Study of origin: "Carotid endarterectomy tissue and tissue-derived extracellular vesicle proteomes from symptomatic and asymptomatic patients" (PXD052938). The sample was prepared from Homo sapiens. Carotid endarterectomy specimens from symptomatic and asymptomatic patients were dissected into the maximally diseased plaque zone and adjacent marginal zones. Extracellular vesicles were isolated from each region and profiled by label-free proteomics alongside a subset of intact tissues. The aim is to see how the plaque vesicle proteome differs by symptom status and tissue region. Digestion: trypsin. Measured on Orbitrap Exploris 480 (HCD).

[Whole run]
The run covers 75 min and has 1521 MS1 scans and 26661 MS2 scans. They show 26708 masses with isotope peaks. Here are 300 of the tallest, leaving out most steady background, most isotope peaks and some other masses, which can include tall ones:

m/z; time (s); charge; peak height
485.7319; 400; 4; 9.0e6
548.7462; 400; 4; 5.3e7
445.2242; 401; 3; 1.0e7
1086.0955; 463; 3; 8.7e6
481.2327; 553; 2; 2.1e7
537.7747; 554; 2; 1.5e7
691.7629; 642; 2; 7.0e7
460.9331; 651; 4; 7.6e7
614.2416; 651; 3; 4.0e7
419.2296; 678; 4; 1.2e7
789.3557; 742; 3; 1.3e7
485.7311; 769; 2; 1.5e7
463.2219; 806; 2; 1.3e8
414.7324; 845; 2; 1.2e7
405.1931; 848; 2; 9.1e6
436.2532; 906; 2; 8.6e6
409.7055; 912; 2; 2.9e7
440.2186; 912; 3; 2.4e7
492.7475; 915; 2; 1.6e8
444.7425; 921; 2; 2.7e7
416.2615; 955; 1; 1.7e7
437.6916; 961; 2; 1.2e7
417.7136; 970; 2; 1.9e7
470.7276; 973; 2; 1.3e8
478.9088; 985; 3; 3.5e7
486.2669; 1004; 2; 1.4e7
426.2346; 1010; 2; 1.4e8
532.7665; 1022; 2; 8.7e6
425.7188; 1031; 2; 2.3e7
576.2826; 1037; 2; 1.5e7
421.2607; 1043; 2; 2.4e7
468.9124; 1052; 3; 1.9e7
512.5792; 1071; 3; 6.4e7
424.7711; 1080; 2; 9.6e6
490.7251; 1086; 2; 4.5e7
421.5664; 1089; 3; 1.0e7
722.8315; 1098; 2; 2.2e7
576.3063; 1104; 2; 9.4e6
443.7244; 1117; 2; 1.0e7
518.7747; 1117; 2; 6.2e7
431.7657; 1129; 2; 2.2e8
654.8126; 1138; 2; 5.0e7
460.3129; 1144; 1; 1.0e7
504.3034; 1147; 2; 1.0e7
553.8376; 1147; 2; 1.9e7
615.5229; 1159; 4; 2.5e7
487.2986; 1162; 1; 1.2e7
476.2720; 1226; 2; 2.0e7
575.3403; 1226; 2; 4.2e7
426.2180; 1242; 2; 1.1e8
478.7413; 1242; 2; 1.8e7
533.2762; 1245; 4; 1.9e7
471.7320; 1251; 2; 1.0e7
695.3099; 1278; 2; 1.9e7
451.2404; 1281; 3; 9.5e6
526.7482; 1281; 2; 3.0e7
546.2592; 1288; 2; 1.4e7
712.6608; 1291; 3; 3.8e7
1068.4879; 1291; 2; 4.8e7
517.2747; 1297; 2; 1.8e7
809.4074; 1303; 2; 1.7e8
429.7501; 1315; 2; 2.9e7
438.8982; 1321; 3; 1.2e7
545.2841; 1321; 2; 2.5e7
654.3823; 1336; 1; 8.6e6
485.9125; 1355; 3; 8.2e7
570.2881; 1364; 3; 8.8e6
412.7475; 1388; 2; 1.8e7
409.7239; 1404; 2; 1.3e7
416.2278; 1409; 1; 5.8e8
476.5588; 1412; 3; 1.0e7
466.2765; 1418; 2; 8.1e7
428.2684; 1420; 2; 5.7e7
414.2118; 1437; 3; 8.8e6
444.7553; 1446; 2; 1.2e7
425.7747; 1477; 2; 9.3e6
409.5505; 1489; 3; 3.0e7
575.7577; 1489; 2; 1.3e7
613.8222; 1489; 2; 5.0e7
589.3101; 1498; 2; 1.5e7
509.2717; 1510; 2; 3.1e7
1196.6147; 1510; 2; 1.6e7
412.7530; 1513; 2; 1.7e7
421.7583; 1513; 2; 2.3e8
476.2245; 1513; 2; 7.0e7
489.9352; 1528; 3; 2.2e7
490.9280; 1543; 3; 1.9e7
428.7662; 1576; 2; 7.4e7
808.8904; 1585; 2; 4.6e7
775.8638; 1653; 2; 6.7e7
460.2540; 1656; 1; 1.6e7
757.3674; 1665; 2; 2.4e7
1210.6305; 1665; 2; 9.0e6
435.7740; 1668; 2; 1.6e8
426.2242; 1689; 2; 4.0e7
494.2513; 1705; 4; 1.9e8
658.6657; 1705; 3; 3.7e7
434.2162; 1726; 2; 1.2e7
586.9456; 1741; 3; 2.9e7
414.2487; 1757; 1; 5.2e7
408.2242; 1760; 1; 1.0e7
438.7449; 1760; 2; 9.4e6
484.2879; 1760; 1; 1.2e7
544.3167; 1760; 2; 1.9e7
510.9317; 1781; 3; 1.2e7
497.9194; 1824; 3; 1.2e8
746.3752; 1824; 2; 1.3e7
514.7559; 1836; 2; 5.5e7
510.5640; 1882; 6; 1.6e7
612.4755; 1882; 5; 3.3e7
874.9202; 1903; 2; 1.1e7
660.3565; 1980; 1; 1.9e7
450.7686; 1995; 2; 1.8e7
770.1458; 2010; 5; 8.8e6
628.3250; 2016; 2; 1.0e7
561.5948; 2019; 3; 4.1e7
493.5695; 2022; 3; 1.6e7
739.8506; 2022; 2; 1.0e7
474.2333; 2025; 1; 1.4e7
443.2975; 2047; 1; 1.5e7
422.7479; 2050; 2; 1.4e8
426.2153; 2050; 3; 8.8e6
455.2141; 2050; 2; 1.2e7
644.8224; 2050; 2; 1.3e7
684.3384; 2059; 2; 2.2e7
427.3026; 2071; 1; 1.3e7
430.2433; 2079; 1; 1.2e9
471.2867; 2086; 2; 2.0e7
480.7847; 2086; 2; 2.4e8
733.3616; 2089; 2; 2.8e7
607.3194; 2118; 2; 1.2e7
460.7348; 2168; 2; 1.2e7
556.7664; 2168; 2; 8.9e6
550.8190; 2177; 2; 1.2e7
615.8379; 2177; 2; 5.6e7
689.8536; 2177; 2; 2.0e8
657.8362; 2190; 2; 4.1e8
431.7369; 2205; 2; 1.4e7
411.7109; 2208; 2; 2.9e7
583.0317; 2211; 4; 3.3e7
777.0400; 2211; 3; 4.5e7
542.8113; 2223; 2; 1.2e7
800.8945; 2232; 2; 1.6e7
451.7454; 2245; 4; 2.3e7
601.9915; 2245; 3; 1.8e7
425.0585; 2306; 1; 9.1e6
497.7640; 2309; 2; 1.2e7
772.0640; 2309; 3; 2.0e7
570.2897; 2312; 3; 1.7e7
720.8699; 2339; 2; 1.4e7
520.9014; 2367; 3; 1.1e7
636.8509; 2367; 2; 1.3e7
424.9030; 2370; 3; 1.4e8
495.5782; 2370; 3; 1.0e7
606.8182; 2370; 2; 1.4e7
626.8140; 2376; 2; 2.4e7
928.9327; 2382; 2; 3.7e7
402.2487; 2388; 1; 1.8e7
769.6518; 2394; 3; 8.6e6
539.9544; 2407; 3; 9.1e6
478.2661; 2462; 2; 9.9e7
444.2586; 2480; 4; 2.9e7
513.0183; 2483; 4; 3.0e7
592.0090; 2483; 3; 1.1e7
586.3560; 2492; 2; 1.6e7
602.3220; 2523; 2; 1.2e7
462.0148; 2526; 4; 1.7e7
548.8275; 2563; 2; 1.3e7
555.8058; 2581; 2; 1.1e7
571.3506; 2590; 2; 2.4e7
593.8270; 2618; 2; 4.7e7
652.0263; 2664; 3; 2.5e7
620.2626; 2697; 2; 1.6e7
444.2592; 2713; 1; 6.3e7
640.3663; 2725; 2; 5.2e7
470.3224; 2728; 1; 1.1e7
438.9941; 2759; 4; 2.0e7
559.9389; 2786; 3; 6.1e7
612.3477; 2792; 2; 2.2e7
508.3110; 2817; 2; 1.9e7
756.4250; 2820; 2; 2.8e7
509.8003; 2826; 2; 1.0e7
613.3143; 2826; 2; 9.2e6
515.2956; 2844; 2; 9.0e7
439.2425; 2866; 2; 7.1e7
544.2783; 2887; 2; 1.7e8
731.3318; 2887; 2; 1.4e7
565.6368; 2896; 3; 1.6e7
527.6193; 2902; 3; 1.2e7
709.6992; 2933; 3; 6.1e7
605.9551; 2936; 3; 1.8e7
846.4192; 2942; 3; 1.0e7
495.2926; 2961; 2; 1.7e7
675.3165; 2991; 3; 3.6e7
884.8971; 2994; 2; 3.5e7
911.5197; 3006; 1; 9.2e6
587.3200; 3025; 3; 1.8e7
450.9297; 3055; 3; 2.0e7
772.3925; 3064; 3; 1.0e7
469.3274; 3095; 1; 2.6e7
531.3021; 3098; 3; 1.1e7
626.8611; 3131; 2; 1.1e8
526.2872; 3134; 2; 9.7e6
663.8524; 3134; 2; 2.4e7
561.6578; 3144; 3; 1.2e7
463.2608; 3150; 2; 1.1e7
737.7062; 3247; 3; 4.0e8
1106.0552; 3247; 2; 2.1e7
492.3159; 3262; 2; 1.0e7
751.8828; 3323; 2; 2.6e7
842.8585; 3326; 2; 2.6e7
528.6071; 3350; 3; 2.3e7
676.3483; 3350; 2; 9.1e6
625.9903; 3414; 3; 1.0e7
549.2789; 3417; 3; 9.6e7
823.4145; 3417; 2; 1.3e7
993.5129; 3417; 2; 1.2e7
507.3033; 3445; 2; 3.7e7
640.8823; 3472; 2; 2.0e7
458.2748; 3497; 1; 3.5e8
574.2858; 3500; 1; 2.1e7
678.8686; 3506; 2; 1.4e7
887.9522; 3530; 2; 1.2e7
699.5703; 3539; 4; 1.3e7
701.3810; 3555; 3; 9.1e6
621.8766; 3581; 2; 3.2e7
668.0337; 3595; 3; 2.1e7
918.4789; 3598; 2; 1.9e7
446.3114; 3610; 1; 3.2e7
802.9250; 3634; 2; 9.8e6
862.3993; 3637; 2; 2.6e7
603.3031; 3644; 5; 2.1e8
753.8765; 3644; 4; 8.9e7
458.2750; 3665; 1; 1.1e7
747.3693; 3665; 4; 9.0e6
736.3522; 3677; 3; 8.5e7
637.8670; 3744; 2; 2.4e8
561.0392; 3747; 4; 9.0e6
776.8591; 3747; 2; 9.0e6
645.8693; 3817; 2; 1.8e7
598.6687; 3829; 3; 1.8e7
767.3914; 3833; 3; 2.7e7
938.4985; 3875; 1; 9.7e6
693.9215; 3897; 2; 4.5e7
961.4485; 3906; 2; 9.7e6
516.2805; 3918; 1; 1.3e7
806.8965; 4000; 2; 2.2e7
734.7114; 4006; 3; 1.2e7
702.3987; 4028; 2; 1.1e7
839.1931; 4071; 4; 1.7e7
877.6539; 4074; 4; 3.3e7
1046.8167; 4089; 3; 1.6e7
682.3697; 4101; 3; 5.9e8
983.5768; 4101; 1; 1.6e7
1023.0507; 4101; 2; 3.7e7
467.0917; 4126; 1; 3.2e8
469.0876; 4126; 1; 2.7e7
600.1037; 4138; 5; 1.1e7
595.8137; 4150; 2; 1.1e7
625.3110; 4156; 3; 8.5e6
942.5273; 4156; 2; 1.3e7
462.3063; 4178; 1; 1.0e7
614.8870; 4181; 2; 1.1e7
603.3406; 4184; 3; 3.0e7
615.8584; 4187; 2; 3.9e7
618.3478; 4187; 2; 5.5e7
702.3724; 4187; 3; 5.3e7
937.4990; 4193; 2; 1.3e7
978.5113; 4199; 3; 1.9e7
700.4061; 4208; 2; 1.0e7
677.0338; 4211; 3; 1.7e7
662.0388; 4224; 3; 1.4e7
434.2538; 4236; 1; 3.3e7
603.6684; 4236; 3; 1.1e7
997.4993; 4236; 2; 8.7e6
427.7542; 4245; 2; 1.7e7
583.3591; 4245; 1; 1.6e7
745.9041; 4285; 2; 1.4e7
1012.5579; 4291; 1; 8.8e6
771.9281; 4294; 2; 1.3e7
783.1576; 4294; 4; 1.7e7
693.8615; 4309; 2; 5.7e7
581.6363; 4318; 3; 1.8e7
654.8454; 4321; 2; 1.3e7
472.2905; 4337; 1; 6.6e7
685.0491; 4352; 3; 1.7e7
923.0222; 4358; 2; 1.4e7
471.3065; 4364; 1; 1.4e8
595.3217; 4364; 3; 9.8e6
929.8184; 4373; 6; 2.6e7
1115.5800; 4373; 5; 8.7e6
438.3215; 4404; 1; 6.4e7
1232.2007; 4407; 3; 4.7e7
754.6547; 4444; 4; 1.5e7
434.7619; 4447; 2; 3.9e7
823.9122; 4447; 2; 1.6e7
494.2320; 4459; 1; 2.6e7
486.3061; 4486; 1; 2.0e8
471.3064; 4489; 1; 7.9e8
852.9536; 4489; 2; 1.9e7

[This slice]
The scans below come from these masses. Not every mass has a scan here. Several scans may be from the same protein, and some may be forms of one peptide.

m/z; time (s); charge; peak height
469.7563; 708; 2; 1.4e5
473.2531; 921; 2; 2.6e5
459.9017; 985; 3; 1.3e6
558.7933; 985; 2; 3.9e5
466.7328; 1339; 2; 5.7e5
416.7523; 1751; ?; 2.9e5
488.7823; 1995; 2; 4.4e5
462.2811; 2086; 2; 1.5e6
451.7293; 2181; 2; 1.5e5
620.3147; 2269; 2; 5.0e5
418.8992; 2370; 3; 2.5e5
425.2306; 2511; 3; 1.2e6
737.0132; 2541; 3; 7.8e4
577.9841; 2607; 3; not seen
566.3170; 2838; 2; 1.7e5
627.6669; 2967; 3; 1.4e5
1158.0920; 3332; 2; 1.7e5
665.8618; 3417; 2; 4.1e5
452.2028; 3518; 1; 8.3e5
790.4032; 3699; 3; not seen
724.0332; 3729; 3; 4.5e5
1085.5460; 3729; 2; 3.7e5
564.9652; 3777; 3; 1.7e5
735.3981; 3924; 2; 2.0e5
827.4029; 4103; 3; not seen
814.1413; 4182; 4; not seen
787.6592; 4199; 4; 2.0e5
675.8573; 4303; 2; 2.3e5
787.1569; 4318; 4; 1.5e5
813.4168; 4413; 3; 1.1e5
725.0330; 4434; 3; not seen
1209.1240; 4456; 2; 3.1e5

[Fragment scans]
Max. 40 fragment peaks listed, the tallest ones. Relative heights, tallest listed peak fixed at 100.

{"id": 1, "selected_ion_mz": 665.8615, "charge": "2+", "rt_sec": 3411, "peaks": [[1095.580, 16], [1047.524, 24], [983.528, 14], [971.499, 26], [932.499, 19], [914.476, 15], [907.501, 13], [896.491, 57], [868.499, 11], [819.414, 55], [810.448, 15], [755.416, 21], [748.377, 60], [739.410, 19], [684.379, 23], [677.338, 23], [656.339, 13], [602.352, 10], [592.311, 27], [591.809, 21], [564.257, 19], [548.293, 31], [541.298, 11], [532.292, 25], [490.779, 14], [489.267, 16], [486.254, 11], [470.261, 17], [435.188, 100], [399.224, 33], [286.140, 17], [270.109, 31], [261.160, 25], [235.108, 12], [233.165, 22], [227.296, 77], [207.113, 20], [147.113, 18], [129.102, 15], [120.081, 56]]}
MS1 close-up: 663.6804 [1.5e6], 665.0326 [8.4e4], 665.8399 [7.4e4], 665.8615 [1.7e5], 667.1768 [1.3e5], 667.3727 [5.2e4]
Match: IGLDLAALNM(+15.99)QR, 99%
From: Eosinophil peroxidase (EPX, P11678)
Marked peaks: 286.140 -> internal GLD; 399.224 -> b4; 564.257 -> y4; 677.338 -> y5; 684.379 -> y6-CH4SO; 748.377 -> y6; 755.416 -> y7-CH4SO; 819.414 -> y7; 868.499 -> y8-CH4SO; 932.499 -> y8; 983.528 -> y9-CH4SO; 1047.524 -> y9

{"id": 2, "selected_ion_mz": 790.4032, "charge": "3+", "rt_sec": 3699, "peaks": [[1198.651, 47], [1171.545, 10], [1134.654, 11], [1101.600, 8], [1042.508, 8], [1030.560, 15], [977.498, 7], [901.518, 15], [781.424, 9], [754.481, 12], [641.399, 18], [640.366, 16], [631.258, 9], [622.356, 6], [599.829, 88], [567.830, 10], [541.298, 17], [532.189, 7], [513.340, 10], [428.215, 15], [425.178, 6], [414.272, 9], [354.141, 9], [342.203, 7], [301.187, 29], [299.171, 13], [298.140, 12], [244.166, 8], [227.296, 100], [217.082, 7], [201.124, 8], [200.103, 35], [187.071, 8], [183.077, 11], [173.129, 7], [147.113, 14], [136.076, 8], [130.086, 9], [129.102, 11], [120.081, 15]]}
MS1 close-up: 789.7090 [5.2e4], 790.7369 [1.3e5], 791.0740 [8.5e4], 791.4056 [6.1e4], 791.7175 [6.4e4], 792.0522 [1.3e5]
Match: AQVEIVTDGEEPAEM(+15.99)IQVLGPK, 99%
From: Macrophage-capping protein (CAPG, P40121)
Marked peaks: 129.102 -> y1-H2O; 130.086 -> y1-NH3; 147.113 -> y1; 173.129 -> internal VT-CO; 183.077 -> b2-NH3; 187.071 -> internal GE; 200.103 -> b2; 201.124 -> internal VT; 217.082 -> internal TD; 244.166 -> y2; 298.140 -> internal EPA; 299.171 -> b3; 301.187 -> y3; 342.203 -> internal VEI; 414.272 -> y4; 428.215 -> b4; 513.340 -> y5; 541.298 -> b5; 567.830 -> y11-CH4SO++; 599.829 -> y11++; 622.356 -> b6-H2O; 640.366 -> b6; 641.399 -> y6; 754.481 -> y7; 901.518 -> y8; 1030.560 -> y9; 1042.508 -> b10; 1101.600 -> y10; 1134.654 -> y11-CH4SO; 1171.545 -> b11; 1198.651 -> y11

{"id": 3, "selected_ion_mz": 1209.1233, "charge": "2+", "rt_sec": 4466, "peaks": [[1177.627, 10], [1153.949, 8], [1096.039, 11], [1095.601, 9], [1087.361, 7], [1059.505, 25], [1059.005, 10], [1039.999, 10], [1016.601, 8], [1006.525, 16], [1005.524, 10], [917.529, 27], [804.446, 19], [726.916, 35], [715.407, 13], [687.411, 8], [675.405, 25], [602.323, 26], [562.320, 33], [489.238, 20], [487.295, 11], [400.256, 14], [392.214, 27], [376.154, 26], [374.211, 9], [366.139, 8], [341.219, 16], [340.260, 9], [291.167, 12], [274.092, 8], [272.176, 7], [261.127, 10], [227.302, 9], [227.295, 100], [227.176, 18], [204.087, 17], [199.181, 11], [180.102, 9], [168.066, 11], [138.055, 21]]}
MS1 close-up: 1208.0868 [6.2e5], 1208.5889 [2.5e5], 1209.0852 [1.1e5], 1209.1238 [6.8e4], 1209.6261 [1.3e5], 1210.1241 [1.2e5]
Match: ILLM(+15.99)DLN(+0.98)EEDPTVLELGITGSK, 85%; or none of these, 15%
From: Serum paraoxonase/arylesterase 1 (PON1, P27169)
Marked peaks: 199.181 -> a2; 227.176 -> b2; 291.167 -> y3; 340.260 -> b3; 374.211 -> internal LLM(+15.99); 376.154 -> internal LM(+15.99)D; 392.214 -> y4; 487.295 -> b4; 489.238 -> internal LLM(+15.99)D; 562.320 -> y6; 602.323 -> b5; 675.405 -> y7; 687.411 -> a6; 715.407 -> b6; 804.446 -> y8; 917.529 -> y9; 1016.601 -> y10; 1096.039 -> y20++

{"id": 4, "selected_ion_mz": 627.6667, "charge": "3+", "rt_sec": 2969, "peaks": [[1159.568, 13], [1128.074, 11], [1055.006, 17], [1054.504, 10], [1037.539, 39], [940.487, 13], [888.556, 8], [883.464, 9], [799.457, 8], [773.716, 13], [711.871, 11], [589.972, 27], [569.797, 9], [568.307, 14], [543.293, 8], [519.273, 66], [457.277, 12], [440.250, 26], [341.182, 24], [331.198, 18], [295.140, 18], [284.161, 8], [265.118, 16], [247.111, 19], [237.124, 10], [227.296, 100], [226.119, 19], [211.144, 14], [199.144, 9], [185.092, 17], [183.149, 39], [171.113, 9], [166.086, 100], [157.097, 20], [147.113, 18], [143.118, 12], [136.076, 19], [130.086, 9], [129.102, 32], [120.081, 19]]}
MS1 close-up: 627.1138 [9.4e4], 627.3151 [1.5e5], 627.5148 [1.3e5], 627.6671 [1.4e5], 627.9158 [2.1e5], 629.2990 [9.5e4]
Match: LPQFGISTPGSDLHVNAK, 90%
From: Neuroblast differentiation-associated protein AHNAK (AHNAK, Q09666)
Marked peaks: 120.081 -> immonium F; 129.102 -> y1-H2O; 130.086 -> y1-NH3; 147.113 -> y1; 183.149 -> a2; 211.144 -> b2; 519.273 -> y10++; 543.293 -> b5; 569.797 -> y11++; 589.972 -> y17+++; 883.464 -> y8; 940.487 -> y9; 1037.539 -> y10

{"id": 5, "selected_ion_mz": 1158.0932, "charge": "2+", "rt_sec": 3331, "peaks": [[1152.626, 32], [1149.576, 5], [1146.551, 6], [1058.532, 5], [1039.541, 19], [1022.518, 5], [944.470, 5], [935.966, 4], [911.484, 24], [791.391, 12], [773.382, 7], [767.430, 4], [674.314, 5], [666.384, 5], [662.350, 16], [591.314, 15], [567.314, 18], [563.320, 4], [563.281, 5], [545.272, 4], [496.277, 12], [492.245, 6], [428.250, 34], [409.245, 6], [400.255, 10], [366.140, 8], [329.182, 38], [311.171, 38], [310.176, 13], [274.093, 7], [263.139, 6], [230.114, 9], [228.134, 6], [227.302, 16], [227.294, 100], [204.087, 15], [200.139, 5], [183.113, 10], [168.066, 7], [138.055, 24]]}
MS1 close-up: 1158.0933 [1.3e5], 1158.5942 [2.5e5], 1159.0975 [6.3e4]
Match: VTQVYAEN(+0.98)GTVLQGSTVASVYK, 90%
From: Serum paraoxonase/arylesterase 1 (PON1, P27169)
Marked peaks: 183.113 -> b2-H2O; 200.139 -> internal QV-CO; 228.134 -> internal QV; 230.114 -> internal TQ; 263.139 -> internal VY; 310.176 -> y2; 311.171 -> b3-H2O; 329.182 -> b3; 400.255 -> a4; 409.245 -> y3; 428.250 -> b4; 492.245 -> internal TQVY; 496.277 -> y4; 563.320 -> a5; 567.314 -> y5; 591.314 -> b5; 662.350 -> b6; 666.384 -> y6; 767.430 -> y7; 773.382 -> b7-H2O; 791.391 -> b7; 911.484 -> y9; 935.966 -> y18-NH3++; 944.470 -> y18++; 1022.518 -> y10-NH3; 1039.541 -> y10; 1149.576 -> p-NH3++; 1152.626 -> y11

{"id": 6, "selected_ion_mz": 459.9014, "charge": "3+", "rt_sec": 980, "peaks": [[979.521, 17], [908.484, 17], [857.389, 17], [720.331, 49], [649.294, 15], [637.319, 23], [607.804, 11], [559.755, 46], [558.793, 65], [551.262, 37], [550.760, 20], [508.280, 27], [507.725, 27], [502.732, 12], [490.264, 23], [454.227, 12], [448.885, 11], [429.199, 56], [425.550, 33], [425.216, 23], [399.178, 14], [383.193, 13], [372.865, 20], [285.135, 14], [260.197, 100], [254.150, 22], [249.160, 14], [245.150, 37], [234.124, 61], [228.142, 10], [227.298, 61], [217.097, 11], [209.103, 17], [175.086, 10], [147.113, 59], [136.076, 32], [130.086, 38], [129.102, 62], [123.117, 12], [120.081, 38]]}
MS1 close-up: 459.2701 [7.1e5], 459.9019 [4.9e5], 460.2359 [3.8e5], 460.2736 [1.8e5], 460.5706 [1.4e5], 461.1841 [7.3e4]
Match: NFHAVYRDDLK, 99%
From: Protein S100-A8 (S100A8, P05109)
Marked peaks: 120.081 -> immonium F; 129.102 -> y1-H2O; 130.086 -> y1-NH3; 136.076 -> immonium Y; 147.113 -> y1; 209.103 -> internal HA; 234.124 -> a2; 260.197 -> y2; 285.135 -> internal FH; 372.865 -> y9+++; 399.178 -> b3; 454.227 -> p-NH3+++; 490.264 -> y8++; 558.793 -> y9++; 559.755 -> b9++; 908.484 -> y7; 979.521 -> y8

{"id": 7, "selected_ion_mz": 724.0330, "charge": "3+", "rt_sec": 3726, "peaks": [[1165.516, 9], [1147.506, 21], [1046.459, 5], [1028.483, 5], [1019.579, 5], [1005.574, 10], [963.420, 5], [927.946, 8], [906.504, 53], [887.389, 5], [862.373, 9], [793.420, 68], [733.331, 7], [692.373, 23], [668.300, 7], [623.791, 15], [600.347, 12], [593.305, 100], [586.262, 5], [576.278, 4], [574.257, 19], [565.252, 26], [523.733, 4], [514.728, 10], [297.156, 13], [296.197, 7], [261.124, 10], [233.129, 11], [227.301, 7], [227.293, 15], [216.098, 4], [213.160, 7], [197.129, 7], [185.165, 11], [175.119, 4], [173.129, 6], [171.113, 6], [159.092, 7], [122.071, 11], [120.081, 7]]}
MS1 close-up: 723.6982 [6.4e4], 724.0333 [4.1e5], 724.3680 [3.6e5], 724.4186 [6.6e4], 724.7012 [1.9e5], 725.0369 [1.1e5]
Match: PYPNNFETTTVITVPTGYR, 99%
From: Complement C1r subcomponent (C1R, P00736)
Marked peaks: 120.081 -> immonium F; 175.119 -> y1; 185.165 -> internal VI-CO; 197.129 -> internal VP; 213.160 -> internal VI; 233.129 -> a2; 261.124 -> b2; 297.156 -> y5++; 576.278 -> y5-NH3; 586.262 -> b5; 593.305 -> y5; 692.373 -> y6; 733.331 -> b6; 793.420 -> y7; 862.373 -> b7; 906.504 -> y8; 963.420 -> b8; 1005.574 -> y9; 1046.459 -> b9-H2O; 1147.506 -> b10-H2O; 1165.516 -> b10

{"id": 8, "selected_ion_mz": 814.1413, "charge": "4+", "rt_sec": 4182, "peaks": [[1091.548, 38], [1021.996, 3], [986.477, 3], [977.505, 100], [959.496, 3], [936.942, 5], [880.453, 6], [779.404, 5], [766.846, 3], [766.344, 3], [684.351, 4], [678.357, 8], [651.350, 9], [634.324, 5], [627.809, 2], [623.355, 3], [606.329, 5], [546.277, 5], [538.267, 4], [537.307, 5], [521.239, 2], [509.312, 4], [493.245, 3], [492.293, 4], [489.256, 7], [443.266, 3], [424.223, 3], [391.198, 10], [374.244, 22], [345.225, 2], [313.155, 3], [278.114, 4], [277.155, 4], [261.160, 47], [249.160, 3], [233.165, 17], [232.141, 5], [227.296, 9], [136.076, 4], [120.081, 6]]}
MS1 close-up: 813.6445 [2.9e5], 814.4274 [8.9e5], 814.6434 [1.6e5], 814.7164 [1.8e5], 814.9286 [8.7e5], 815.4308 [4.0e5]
Match: QRPPDLDTSSNAVDLLFFTDESGDSRGWK, 60%; or none of these, 40%
From: Complement C1r subcomponent (C1R, P00736), if the peptide is right
Marked peaks: 120.081 -> immonium F; 766.344 -> y13++; 766.846 -> y13++ iso1; 936.942 -> y16++; 986.477 -> y17++; 1021.996 -> y18++
Another precursor seems to contribute: LFIYNPTTGEFLGR (2+, m/z 814.43): 232.141 -> y2; 261.160 -> b2; 345.225 -> y3; 374.244 -> b3; 492.293 -> y4; 537.307 -> b4; 651.350 -> b5; 678.357 -> y6; 779.404 -> y7; 880.453 -> y8; 977.505 -> y9; 1091.548 -> y10

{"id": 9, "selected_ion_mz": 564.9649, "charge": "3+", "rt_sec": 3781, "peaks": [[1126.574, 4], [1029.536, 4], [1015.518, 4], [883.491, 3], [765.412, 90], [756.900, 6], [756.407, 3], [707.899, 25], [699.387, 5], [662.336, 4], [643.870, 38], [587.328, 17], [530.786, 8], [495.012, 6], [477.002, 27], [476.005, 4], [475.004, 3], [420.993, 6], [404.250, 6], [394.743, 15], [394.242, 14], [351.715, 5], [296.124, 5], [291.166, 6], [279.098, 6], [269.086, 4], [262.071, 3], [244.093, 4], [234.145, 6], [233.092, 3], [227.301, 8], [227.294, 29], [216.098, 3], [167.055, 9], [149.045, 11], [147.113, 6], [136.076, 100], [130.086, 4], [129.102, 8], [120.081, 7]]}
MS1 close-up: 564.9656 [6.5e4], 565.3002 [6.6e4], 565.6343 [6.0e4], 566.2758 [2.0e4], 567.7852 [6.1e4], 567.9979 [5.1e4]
Match: YN(+0.98)QLLRIEEELGSK, 99%
From: Alpha-enolase (ENO1, P06733)
Marked peaks: 129.102 -> y1-H2O; 130.086 -> y1-NH3; 136.076 -> immonium Y; 147.113 -> y1; 216.098 -> internal N(+0.98)Q-CO; 234.145 -> y2; 244.093 -> internal N(+0.98)Q; 262.071 -> b2-NH3; 279.098 -> b2; 291.166 -> y3; 404.250 -> y4; 530.786 -> y9++; 587.328 -> y10++; 643.870 -> y11++; 662.336 -> y6; 699.387 -> y12-NH3++; 707.899 -> y12++; 756.407 -> y13-H2O++; 756.900 -> y13-NH3++; 765.412 -> y13++

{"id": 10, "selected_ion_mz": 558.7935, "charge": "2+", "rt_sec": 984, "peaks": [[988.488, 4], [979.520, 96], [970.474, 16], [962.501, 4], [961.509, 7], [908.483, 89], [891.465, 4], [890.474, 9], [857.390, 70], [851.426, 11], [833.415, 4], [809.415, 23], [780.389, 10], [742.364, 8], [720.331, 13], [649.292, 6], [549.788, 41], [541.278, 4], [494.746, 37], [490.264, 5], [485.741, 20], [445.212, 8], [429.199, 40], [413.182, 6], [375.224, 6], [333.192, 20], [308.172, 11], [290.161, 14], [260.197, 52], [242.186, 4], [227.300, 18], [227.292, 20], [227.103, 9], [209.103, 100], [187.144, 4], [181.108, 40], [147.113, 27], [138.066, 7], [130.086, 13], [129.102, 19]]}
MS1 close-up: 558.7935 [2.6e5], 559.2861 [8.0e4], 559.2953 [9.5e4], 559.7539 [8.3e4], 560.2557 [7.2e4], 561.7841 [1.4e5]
Relative to scan 6, the neutral mass is about 261.11 Da lighter. The two peak together, so the shorter may have broken off the longer in the ion source. Recurring here: scan 6's y1, y2, y7, y8 and y8++. Shifted by that mass, divided by the ion's charge: that scan's b9++ to 429.199 (b7++ here).
Match: HAVYRDDLK, 99%
From: Protein S100-A8 (S100A8, P05109)
Marked peaks: 129.102 -> y1-H2O; 130.086 -> y1-NH3; 147.113 -> y1; 181.108 -> a2; 209.103 -> b2; 242.186 -> y2-H2O; 260.197 -> y2; 290.161 -> b3-H2O; 308.172 -> b3; 375.224 -> y3; 429.199 -> b7++; 485.741 -> b8++; 490.264 -> y8++; 549.788 -> p-H2O++; 742.364 -> b6; 809.415 -> y6; 857.390 -> b7; 890.474 -> y7-H2O; 891.465 -> y7-NH3; 908.483 -> y7; 961.509 -> y8-H2O; 962.501 -> y8-NH3; 970.474 -> b8; 979.520 -> y8

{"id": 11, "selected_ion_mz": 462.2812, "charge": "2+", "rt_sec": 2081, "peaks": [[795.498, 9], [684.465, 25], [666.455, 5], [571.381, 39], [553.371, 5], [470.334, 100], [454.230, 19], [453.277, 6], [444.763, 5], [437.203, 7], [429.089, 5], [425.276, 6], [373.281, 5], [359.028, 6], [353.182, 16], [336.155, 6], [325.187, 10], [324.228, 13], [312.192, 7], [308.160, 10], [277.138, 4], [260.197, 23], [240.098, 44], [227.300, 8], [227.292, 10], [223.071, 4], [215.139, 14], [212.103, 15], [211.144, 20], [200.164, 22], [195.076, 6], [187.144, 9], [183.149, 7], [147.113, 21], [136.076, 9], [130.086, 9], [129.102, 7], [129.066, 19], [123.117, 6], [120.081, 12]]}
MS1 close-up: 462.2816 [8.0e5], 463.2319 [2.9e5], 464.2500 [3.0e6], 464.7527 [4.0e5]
Match: EPLNPLLK, 99%
From: Protein CC2D2B (CC2D2B, Q6DHV5)
Marked peaks: 129.102 -> y1-H2O; 130.086 -> y1-NH3; 147.113 -> y1; 260.197 -> y2; 312.192 -> a3; 324.228 -> internal PLL; 325.187 -> internal PLN; 373.281 -> y3; 437.203 -> b4-NH3; 453.277 -> p-H2O++; 454.230 -> b4; 470.334 -> y4

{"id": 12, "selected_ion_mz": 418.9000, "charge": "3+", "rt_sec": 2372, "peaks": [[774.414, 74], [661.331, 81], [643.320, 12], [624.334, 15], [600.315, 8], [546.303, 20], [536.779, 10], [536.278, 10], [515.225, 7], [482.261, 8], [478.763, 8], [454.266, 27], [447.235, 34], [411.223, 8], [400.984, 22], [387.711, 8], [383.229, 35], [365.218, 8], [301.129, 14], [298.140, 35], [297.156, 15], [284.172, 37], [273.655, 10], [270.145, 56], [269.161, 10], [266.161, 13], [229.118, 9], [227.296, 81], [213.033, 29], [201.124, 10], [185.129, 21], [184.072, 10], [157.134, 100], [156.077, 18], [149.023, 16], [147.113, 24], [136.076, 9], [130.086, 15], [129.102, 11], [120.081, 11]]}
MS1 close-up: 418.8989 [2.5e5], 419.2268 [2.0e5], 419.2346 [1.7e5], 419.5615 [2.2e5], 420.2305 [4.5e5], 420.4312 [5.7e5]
Match: ALNS(-18.01)IIDVYHK, 90%
From: Protein S100-A8 (S100A8, P05109)
Marked peaks: 129.102 -> y1-H2O; 130.086 -> y1-NH3; 136.076 -> immonium Y; 147.113 -> y1; 156.077 -> internal NS(-18.01)-CO; 157.134 -> a2; 184.072 -> internal NS(-18.01); 185.129 -> b2; 201.124 -> internal ID-CO; 229.118 -> internal ID; 266.161 -> y2-H2O; 273.655 -> y4++; 284.172 -> y2; 297.156 -> internal LNS(-18.01); 301.129 -> internal YH; 387.711 -> y6++; 411.223 -> internal S(-18.01)IID; 447.235 -> y3; 478.763 -> y8++; 515.225 -> internal DVYH; 546.303 -> y4; 643.320 -> y5-H2O; 661.331 -> y5; 774.414 -> y6

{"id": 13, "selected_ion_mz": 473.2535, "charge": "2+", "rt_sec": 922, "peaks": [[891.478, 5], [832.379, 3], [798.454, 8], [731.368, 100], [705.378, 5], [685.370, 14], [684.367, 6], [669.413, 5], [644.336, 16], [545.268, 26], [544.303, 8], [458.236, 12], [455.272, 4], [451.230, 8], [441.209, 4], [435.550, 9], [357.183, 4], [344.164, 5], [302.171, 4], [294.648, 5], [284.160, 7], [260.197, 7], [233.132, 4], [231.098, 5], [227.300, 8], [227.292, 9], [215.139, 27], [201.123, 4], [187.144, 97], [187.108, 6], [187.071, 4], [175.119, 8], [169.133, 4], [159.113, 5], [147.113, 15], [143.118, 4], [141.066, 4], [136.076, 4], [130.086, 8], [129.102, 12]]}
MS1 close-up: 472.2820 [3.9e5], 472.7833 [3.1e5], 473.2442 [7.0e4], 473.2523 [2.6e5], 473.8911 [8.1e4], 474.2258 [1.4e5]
Match: TLSVSPGER, 99%
From: Immunoglobulin kappa variable 3D-15 (IGKV3D-15, A0A087WSY6) (or a close relative)
Marked peaks: 159.113 -> internal SV-CO; 175.119 -> y1; 187.071 -> internal GE; 187.108 -> internal SV; 187.144 -> a2; 201.123 -> internal LS; 215.139 -> b2; 284.160 -> b3-H2O; 302.171 -> b3; 357.183 -> y7-H2O++; 441.209 -> y4-NH3; 458.236 -> y4; 545.268 -> y5; 644.336 -> y6; 731.368 -> y7

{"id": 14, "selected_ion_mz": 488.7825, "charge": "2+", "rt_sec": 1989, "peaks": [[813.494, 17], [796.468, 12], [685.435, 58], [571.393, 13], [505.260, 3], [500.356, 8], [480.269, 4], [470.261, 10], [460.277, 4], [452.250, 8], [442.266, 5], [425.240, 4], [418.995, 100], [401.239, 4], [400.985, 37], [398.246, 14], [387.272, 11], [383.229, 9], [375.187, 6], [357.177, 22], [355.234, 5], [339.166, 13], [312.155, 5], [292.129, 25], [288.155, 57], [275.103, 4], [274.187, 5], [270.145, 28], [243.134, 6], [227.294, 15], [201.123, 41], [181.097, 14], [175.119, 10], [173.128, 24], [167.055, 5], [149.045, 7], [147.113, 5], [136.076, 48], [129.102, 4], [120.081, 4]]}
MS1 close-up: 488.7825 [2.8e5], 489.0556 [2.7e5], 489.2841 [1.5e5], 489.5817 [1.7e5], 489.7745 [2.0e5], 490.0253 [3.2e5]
Match: TW(+3.99)NAVLLR, 85%; or none of these, 15%
From: UDP-glucose 4-epimerase (GALE, Q14376)
Marked peaks: 175.119 -> y1; 292.129 -> b2; 480.269 -> p-NH3++; 500.356 -> y4; 571.393 -> y5; 685.435 -> y6

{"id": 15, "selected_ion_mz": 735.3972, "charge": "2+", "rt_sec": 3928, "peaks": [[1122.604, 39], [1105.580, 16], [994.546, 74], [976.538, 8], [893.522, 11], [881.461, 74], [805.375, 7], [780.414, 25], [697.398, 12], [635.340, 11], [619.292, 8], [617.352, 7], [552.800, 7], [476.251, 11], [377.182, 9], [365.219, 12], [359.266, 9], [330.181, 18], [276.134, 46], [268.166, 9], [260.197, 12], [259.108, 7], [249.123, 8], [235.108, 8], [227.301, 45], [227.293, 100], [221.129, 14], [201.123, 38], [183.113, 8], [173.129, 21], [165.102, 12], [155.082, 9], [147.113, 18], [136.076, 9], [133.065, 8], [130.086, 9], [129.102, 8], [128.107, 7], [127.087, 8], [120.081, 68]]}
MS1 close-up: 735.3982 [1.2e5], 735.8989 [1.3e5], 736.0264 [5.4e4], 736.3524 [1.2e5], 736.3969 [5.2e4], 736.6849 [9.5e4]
Match: VTFQLTYEEVLK, 99%
From: Inter-alpha-trypsin inhibitor heavy chain H1 (ITIH1, P19827)
Marked peaks: 120.081 -> immonium F; 129.102 -> y1-H2O; 130.086 -> y1-NH3; 136.076 -> immonium Y; 147.113 -> y1; 173.129 -> a2; 183.113 -> b2-H2O; 201.123 -> b2; 221.129 -> internal TF-CO; 249.123 -> internal TF; 260.197 -> y2; 276.134 -> internal FQ; 330.181 -> b3-H2O; 359.266 -> y3; 377.182 -> internal TFQ; 476.251 -> b4; 552.800 -> y9-H2O++; 617.352 -> y5; 635.340 -> y10++; 780.414 -> y6; 881.461 -> y7; 976.538 -> y8-H2O; 994.546 -> y8; 1105.580 -> y9-NH3; 1122.604 -> y9

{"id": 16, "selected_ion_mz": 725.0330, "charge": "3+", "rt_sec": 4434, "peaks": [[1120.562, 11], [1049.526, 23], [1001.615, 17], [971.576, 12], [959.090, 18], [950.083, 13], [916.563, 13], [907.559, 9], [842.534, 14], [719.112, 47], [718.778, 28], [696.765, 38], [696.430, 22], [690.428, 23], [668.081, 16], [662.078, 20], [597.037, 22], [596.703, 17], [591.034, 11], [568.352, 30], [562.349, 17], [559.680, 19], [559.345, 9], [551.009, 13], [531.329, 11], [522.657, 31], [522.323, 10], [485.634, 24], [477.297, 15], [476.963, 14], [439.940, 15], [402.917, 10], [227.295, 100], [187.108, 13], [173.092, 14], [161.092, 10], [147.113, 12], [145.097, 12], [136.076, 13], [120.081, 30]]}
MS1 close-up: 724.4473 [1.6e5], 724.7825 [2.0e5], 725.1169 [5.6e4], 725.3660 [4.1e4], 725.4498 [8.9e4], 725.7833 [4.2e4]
Match: TAFISDFAVTADGNAFIGDIK, 60%; or none of these, 40%
From: Inter-alpha-trypsin inhibitor heavy chain H1 (ITIH1, P19827), if the peptide is right
Marked peaks: 120.081 -> immonium F; 145.097 -> a2; 147.113 -> y1; 173.092 -> b2; 1049.526 -> y10; 1120.562 -> y11

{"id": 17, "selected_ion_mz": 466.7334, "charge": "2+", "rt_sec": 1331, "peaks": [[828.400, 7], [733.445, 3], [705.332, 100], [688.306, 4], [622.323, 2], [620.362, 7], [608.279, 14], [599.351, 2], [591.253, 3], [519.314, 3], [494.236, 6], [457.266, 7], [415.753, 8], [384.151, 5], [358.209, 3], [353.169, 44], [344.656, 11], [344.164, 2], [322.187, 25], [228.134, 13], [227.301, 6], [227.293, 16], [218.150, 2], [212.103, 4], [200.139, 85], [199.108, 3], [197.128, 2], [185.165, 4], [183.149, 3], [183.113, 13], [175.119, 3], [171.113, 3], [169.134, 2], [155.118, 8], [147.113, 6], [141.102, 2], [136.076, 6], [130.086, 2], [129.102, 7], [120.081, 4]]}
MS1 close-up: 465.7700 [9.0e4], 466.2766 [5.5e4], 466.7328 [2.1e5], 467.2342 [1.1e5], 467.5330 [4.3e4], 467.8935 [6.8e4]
Match: NLPNGDFR, 99%
From: Complement C1r subcomponent (C1R, P00736)
Marked peaks: 120.081 -> immonium F; 175.119 -> y1; 200.139 -> a2; 212.103 -> internal PN; 228.134 -> b2; 322.187 -> y2; 344.164 -> y6-H2O++; 344.656 -> y6-NH3++; 353.169 -> y6++; 384.151 -> internal PNGD; 494.236 -> y4; 591.253 -> y5-NH3; 608.279 -> y5; 688.306 -> y6-NH3; 705.332 -> y6

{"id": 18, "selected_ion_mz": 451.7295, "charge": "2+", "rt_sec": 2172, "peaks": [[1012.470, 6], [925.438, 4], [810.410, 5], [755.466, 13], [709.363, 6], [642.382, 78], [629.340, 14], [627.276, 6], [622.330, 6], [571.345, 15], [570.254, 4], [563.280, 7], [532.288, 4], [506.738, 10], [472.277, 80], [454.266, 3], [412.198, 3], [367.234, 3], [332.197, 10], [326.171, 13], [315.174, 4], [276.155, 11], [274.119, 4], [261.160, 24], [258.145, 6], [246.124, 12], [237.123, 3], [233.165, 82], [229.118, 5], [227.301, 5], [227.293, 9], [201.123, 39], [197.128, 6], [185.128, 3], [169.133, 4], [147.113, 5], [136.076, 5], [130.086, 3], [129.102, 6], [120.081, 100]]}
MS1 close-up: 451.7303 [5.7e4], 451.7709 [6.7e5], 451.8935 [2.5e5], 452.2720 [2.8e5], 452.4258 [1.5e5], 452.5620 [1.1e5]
Match: no reliable match

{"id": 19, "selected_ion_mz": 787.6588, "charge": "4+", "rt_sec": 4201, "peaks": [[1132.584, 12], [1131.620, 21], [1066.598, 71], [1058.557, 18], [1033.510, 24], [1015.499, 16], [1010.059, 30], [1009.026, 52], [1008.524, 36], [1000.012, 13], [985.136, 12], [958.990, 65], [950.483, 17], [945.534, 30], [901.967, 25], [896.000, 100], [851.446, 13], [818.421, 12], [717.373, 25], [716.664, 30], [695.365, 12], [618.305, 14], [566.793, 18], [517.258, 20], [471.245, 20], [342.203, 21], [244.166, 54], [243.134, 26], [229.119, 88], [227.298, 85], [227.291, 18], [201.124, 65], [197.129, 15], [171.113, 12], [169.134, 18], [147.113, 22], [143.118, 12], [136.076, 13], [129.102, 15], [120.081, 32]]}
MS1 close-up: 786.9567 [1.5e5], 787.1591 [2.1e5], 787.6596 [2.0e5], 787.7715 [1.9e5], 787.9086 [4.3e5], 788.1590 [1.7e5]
Match: FAHYVVTSQVVNTANEAREVAFDLEIPK, 90%
From: Inter-alpha-trypsin inhibitor heavy chain H1 (ITIH1, P19827)
Marked peaks: 120.081 -> immonium F; 129.102 -> y1-H2O; 136.076 -> immonium Y; 147.113 -> y1; 244.166 -> y2; 471.245 -> internal DLEI; 517.258 -> b9++; 566.793 -> b10++; 618.305 -> b5; 717.373 -> b6; 818.421 -> b7; 851.446 -> y15++; 901.967 -> y16++; 950.483 -> y17-NH3++; 958.990 -> y17++; 1000.012 -> y18-NH3++; 1008.524 -> y18++; 1009.026 -> y18++ iso1; 1015.499 -> b9-H2O; 1033.510 -> b9; 1132.584 -> b10

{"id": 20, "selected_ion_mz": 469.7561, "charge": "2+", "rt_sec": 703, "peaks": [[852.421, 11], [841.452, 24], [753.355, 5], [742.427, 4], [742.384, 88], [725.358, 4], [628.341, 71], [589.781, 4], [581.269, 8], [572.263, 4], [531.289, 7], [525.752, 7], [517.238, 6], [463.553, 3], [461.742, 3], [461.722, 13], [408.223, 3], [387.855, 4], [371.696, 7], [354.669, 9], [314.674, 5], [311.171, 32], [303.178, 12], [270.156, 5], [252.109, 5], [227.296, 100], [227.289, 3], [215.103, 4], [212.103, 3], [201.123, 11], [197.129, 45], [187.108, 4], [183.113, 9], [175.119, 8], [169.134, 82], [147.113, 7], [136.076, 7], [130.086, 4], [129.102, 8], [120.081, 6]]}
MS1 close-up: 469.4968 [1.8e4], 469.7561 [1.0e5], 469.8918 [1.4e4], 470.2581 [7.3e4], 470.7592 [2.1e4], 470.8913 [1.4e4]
Match: PVNPVEQR, 99%
From: Complement C1r subcomponent (C1R, P00736)
Marked peaks: 169.134 -> a2; 175.119 -> y1; 197.129 -> b2; 212.103 -> internal NP; 303.178 -> y2; 311.171 -> b3; 314.674 -> y5++; 371.696 -> y6++; 408.223 -> b4; 531.289 -> y4; 628.341 -> y5; 725.358 -> y6-NH3; 742.384 -> y6; 841.452 -> y7

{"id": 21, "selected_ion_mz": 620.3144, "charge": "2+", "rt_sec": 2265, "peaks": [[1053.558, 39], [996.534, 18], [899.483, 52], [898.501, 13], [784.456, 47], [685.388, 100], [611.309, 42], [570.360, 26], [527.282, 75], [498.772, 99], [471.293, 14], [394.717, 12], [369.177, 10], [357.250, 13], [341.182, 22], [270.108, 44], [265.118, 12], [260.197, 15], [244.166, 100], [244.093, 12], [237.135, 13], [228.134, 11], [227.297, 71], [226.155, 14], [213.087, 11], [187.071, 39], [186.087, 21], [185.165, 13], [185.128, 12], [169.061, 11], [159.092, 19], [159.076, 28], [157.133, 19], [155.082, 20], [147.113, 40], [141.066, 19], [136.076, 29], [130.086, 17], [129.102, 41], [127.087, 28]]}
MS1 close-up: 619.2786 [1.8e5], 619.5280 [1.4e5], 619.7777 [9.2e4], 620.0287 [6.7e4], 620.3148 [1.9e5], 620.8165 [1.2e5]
Match: GEGPDVDVNLPK, 99%
From: Neuroblast differentiation-associated protein AHNAK (AHNAK, Q09666)
Marked peaks: 127.087 -> internal GP-CO; 129.102 -> y1-H2O; 130.086 -> y1-NH3; 147.113 -> y1; 155.082 -> internal GP; 159.076 -> a2; 169.061 -> b2-H2O; 187.071 -> b2; 213.087 -> internal PD; 226.155 -> y2-H2O; 228.134 -> internal NL; 244.093 -> b3; 244.166 -> y2; 270.108 -> internal GPD; 357.250 -> y3; 369.177 -> internal GPDV; 471.293 -> y4; 498.772 -> y9++; 527.282 -> y10++; 570.360 -> y5; 611.309 -> p-H2O++; 685.388 -> y6; 784.456 -> y7; 899.483 -> y8; 996.534 -> y9; 1053.558 -> y10

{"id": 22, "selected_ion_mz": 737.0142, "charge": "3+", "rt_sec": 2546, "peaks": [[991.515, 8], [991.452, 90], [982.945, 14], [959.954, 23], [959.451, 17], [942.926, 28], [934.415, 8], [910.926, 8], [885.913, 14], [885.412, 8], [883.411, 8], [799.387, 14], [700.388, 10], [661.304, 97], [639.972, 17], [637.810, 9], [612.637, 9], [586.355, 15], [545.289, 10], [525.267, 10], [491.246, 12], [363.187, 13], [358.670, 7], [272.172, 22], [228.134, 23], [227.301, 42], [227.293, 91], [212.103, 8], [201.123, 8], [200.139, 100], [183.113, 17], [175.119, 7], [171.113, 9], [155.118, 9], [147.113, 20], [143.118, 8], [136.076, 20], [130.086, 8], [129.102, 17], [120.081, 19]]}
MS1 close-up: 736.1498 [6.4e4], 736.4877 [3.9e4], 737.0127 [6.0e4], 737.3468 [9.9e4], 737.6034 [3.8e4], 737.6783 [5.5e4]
Match: NLPN(+0.98)GDFRYTTTM(+15.99)GVNTYK, 40%; or none of these, 60%
From: Complement C1r subcomponent (C1R, P00736), if the peptide is right
Marked peaks: 120.081 -> immonium F; 129.102 -> y1-H2O; 130.086 -> y1-NH3; 136.076 -> immonium Y; 147.113 -> y1; 200.139 -> a2; 228.134 -> b2; 525.267 -> y4; 661.304 -> y17+++; 799.387 -> y13++; 885.412 -> y15++; 885.913 -> y15++ iso1; 910.926 -> y16-CH4SO++; 934.415 -> y16-NH3++; 942.926 -> y16++; 959.451 -> y17-CH4SO++; 959.954 -> y17-CH4SO++ iso1; 982.945 -> y17-NH3++; 991.452 -> y17++

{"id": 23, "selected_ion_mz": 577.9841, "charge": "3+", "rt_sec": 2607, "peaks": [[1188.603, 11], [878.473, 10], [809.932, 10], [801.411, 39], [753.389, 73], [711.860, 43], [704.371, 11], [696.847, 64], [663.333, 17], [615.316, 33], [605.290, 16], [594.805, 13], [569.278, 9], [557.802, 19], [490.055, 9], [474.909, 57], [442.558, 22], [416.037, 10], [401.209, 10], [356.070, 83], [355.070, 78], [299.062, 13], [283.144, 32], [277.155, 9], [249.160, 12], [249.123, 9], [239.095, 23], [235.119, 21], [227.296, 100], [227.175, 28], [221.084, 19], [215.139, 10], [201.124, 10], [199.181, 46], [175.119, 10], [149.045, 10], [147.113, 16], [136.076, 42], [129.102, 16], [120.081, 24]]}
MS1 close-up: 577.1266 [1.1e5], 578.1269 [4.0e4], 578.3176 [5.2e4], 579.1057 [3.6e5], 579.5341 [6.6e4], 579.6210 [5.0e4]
Match: LLIYDASN(+0.98)RATGIPAR, 75%; or none of these, 25%
From: Immunoglobulin kappa variable 3D-11 (IGKV3D-11, A0A0A0MRZ8) (or a close relative), if the peptide is right
Marked peaks: 136.076 -> immonium Y; 175.119 -> y1; 199.181 -> a2; 227.175 -> b2; 557.802 -> y11++; 615.316 -> y12++; 696.847 -> y13++; 753.389 -> y14++; 801.411 -> y15-NH3++; 809.932 -> y15++

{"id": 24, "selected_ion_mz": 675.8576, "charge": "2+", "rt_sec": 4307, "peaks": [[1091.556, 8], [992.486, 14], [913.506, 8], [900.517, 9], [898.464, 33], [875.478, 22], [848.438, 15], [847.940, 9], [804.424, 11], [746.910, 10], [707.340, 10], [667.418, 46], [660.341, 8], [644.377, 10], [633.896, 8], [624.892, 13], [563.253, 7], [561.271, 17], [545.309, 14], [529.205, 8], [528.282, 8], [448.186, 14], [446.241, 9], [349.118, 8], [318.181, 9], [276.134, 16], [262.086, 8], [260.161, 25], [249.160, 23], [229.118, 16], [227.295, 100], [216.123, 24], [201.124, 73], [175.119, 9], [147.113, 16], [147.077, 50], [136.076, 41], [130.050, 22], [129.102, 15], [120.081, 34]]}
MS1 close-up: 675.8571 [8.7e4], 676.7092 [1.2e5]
Match: GLFQVVSGGM(+15.99)VLQ, 99%
From: Complement C1q subcomponent subunit A (C1QA, P02745)
Marked peaks: 120.081 -> immonium F; 130.050 -> y1-NH3; 147.077 -> y1; 260.161 -> y2; 262.086 -> internal GGM(+15.99); 318.181 -> b3; 349.118 -> internal SGGM(+15.99); 446.241 -> b4; 528.282 -> b5-NH3; 545.309 -> b5; 644.377 -> b6; 707.340 -> y7; 992.486 -> b10; 1091.556 -> b11

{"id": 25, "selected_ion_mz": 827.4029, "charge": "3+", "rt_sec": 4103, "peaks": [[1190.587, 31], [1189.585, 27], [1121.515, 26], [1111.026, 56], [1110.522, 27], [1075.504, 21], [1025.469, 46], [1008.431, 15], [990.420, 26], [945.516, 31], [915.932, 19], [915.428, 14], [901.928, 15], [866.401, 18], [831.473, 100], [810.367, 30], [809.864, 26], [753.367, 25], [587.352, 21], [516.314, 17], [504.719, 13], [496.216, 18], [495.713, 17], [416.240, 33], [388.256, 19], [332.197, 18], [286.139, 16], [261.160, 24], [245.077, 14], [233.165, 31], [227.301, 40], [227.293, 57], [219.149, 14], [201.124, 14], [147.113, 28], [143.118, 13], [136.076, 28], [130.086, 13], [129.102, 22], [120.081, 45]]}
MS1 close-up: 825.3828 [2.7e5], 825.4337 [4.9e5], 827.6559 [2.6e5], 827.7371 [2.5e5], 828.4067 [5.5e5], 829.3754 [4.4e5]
Match: VSN(+0.98)GAGTM(+15.99)SVSLVADENPFAQGALK, 75%; or none of these, 25%
From: Gelsolin (GSN, P06396), if the peptide is right
Marked peaks: 120.081 -> immonium F; 129.102 -> y1-H2O; 130.086 -> y1-NH3; 147.113 -> y1; 286.139 -> internal VAD; 388.256 -> y4; 416.240 -> y8++; 516.314 -> y5; 587.352 -> y6; 831.473 -> y8; 945.516 -> y9; 990.420 -> b11-H2O; 1008.431 -> b11; 1121.515 -> b12; 1189.585 -> y11; 1190.587 -> y11 iso1

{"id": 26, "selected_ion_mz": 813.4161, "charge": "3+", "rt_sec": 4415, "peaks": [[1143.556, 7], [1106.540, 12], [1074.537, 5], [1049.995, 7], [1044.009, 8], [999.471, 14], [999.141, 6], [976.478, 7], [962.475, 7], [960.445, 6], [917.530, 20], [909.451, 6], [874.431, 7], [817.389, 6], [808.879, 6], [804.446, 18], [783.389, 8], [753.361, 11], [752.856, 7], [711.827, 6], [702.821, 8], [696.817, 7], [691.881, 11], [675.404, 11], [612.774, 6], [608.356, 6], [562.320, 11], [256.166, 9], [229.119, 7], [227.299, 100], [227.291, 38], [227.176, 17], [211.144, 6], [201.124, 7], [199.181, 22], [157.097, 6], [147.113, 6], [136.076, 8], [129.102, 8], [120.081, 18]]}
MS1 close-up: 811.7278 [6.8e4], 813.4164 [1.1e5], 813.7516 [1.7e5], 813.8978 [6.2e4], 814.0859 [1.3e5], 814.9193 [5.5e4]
Match: ILLM(+15.99)DLNEEDPTVLELGITGSK + a sodium ion in place of a proton (+21.982 Da) (site open), 40%; or none of these, 60%
From: Serum paraoxonase/arylesterase 1 (PON1, P27169), if the peptide is right
Marked peaks: 129.102 -> y1-H2O; 147.113 -> y1; 199.181 -> a2; 227.176 -> b2; 562.320 -> y6; 675.404 -> y7; 804.446 -> y8; 917.530 -> y9; 976.478 -> y18++; 1049.995 -> y19++; 1074.537 -> y20-CH4SO++; 1106.540 -> y20++

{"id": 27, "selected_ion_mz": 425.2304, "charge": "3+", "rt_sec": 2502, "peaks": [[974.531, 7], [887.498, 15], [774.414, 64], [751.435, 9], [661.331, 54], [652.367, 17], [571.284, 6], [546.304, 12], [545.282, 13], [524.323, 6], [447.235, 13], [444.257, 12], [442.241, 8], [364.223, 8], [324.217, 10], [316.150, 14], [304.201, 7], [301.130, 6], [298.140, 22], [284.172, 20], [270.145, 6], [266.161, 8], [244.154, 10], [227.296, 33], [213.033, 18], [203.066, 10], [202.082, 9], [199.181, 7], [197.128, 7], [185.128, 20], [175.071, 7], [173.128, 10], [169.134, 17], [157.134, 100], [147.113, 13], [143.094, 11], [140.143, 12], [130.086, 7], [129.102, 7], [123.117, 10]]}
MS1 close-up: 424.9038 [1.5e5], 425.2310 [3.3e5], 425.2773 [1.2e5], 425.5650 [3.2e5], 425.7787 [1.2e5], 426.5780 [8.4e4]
Relative to scan 12, this peptide measures about 18.99 Da heavier. The peaks in common include that scan's b2, y1, y2, y3, y4, y5 and y6.
Match: ALN(+0.98)SIIDVYHK, 99%
From: Protein S100-A8 (S100A8, P05109)
Marked peaks: 129.102 -> y1-H2O; 130.086 -> y1-NH3; 147.113 -> y1; 157.134 -> a2; 175.071 -> internal N(+0.98)S-CO; 185.128 -> b2; 203.066 -> internal N(+0.98)S; 266.161 -> y2-H2O; 284.172 -> y2; 298.140 -> internal LN(+0.98)S-H2O; 301.130 -> internal YH; 316.150 -> internal LN(+0.98)S; 444.257 -> y7++; 447.235 -> y3; 545.282 -> y9++; 546.304 -> y4; 661.331 -> y5; 774.414 -> y6; 887.498 -> y7; 974.531 -> y8

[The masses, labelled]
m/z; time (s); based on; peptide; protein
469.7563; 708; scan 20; PVNPVEQR; C1R
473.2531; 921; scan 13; TLSVSPGER; IGKV3D-15 (or a close relative)
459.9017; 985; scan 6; NFHAVYRDDLK; S100A8
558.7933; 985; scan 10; HAVYRDDLK; S100A8
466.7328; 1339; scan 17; NLPNGDFR; C1R
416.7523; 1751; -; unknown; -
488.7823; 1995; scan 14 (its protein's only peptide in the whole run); TW(+3.99)NAVLLR; GALE (rests on one peptide)
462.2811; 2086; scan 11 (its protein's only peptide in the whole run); EPLNPLLK; CC2D2B (rests on one peptide)
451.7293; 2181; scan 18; unknown; -
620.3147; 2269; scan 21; GEGPDVDVNLPK; AHNAK
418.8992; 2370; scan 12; ALNS(-18.01)IIDVYHK; S100A8
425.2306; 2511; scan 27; ALN(+0.98)SIIDVYHK; S100A8
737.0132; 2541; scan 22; NLPN(+0.98)GDFRYTTTM(+15.99)GVNTYK (only a guess); C1R, if the peptide is right
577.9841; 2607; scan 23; LLIYDASN(+0.98)RATGIPAR (uncertain); IGKV3D-11 (or a close relative), if the peptide is right
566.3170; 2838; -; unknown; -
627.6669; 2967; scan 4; LPQFGISTPGSDLHVNAK; AHNAK
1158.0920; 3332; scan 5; VTQVYAEN(+0.98)GTVLQGSTVASVYK; PON1
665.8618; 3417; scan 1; IGLDLAALNM(+15.99)QR; EPX
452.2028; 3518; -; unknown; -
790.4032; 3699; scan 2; AQVEIVTDGEEPAEM(+15.99)IQVLGPK; CAPG
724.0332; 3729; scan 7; PYPNNFETTTVITVPTGYR; C1R
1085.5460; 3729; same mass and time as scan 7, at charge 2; PYPNNFETTTVITVPTGYR; C1R
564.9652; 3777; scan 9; YN(+0.98)QLLRIEEELGSK; ENO1
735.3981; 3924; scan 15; VTFQLTYEEVLK; ITIH1
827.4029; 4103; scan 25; VSN(+0.98)GAGTM(+15.99)SVSLVADENPFAQGALK (uncertain); GSN, if the peptide is right
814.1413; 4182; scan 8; QRPPDLDTSSNAVDLLFFTDESGDSRGWK (uncertain); C1R, if the peptide is right
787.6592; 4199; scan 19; FAHYVVTSQVVNTANEAREVAFDLEIPK; ITIH1
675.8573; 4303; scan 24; GLFQVVSGGM(+15.99)VLQ; C1QA
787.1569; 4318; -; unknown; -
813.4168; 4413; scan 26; ILLM(+15.99)DLNEEDPTVLELGITGSK, carrying a sodium ion in place of a proton (+21.982 Da) at an undetermined site (only a guess); PON1, if the peptide is right
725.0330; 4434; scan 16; TAFISDFAVTADGNAFIGDIK (uncertain); ITIH1, if the peptide is right
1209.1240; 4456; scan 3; ILLM(+15.99)DLN(+0.98)EEDPTVLELGITGSK; PON1

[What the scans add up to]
- Scans 3 and 5: 2 peptides of Serum paraoxonase/arylesterase 1 (PON1, P27169). These scans cover residues 85-106 and 317-338 of its 355 residues. Scan 26 may belong here too.
- Scans 4 and 21: 2 peptides of Neuroblast differentiation-associated protein AHNAK (AHNAK, Q09666). These scans cover residues 2781-2792 and 5408-5425 of its 5890 residues.
- Scans 6, 10, 12 and 27: 3 peptides of Protein S100-A8 (S100A8, P05109). These scans cover residues 8-18 and 25-35 of its 93 residues.
- Scans 7, 17 and 20: 3 peptides of Complement C1r subcomponent (C1R, P00736). These scans cover residues 37-55, 381-388 and 454-461 of its 705 residues. Scans 8 and 22 may belong here too.
- Scans 15 and 19: 2 peptides of Inter-alpha-trypsin inhibitor heavy chain H1 (ITIH1, P19827). These scans cover residues 66-93 and 158-169 of its 911 residues. Scan 16 may belong here too.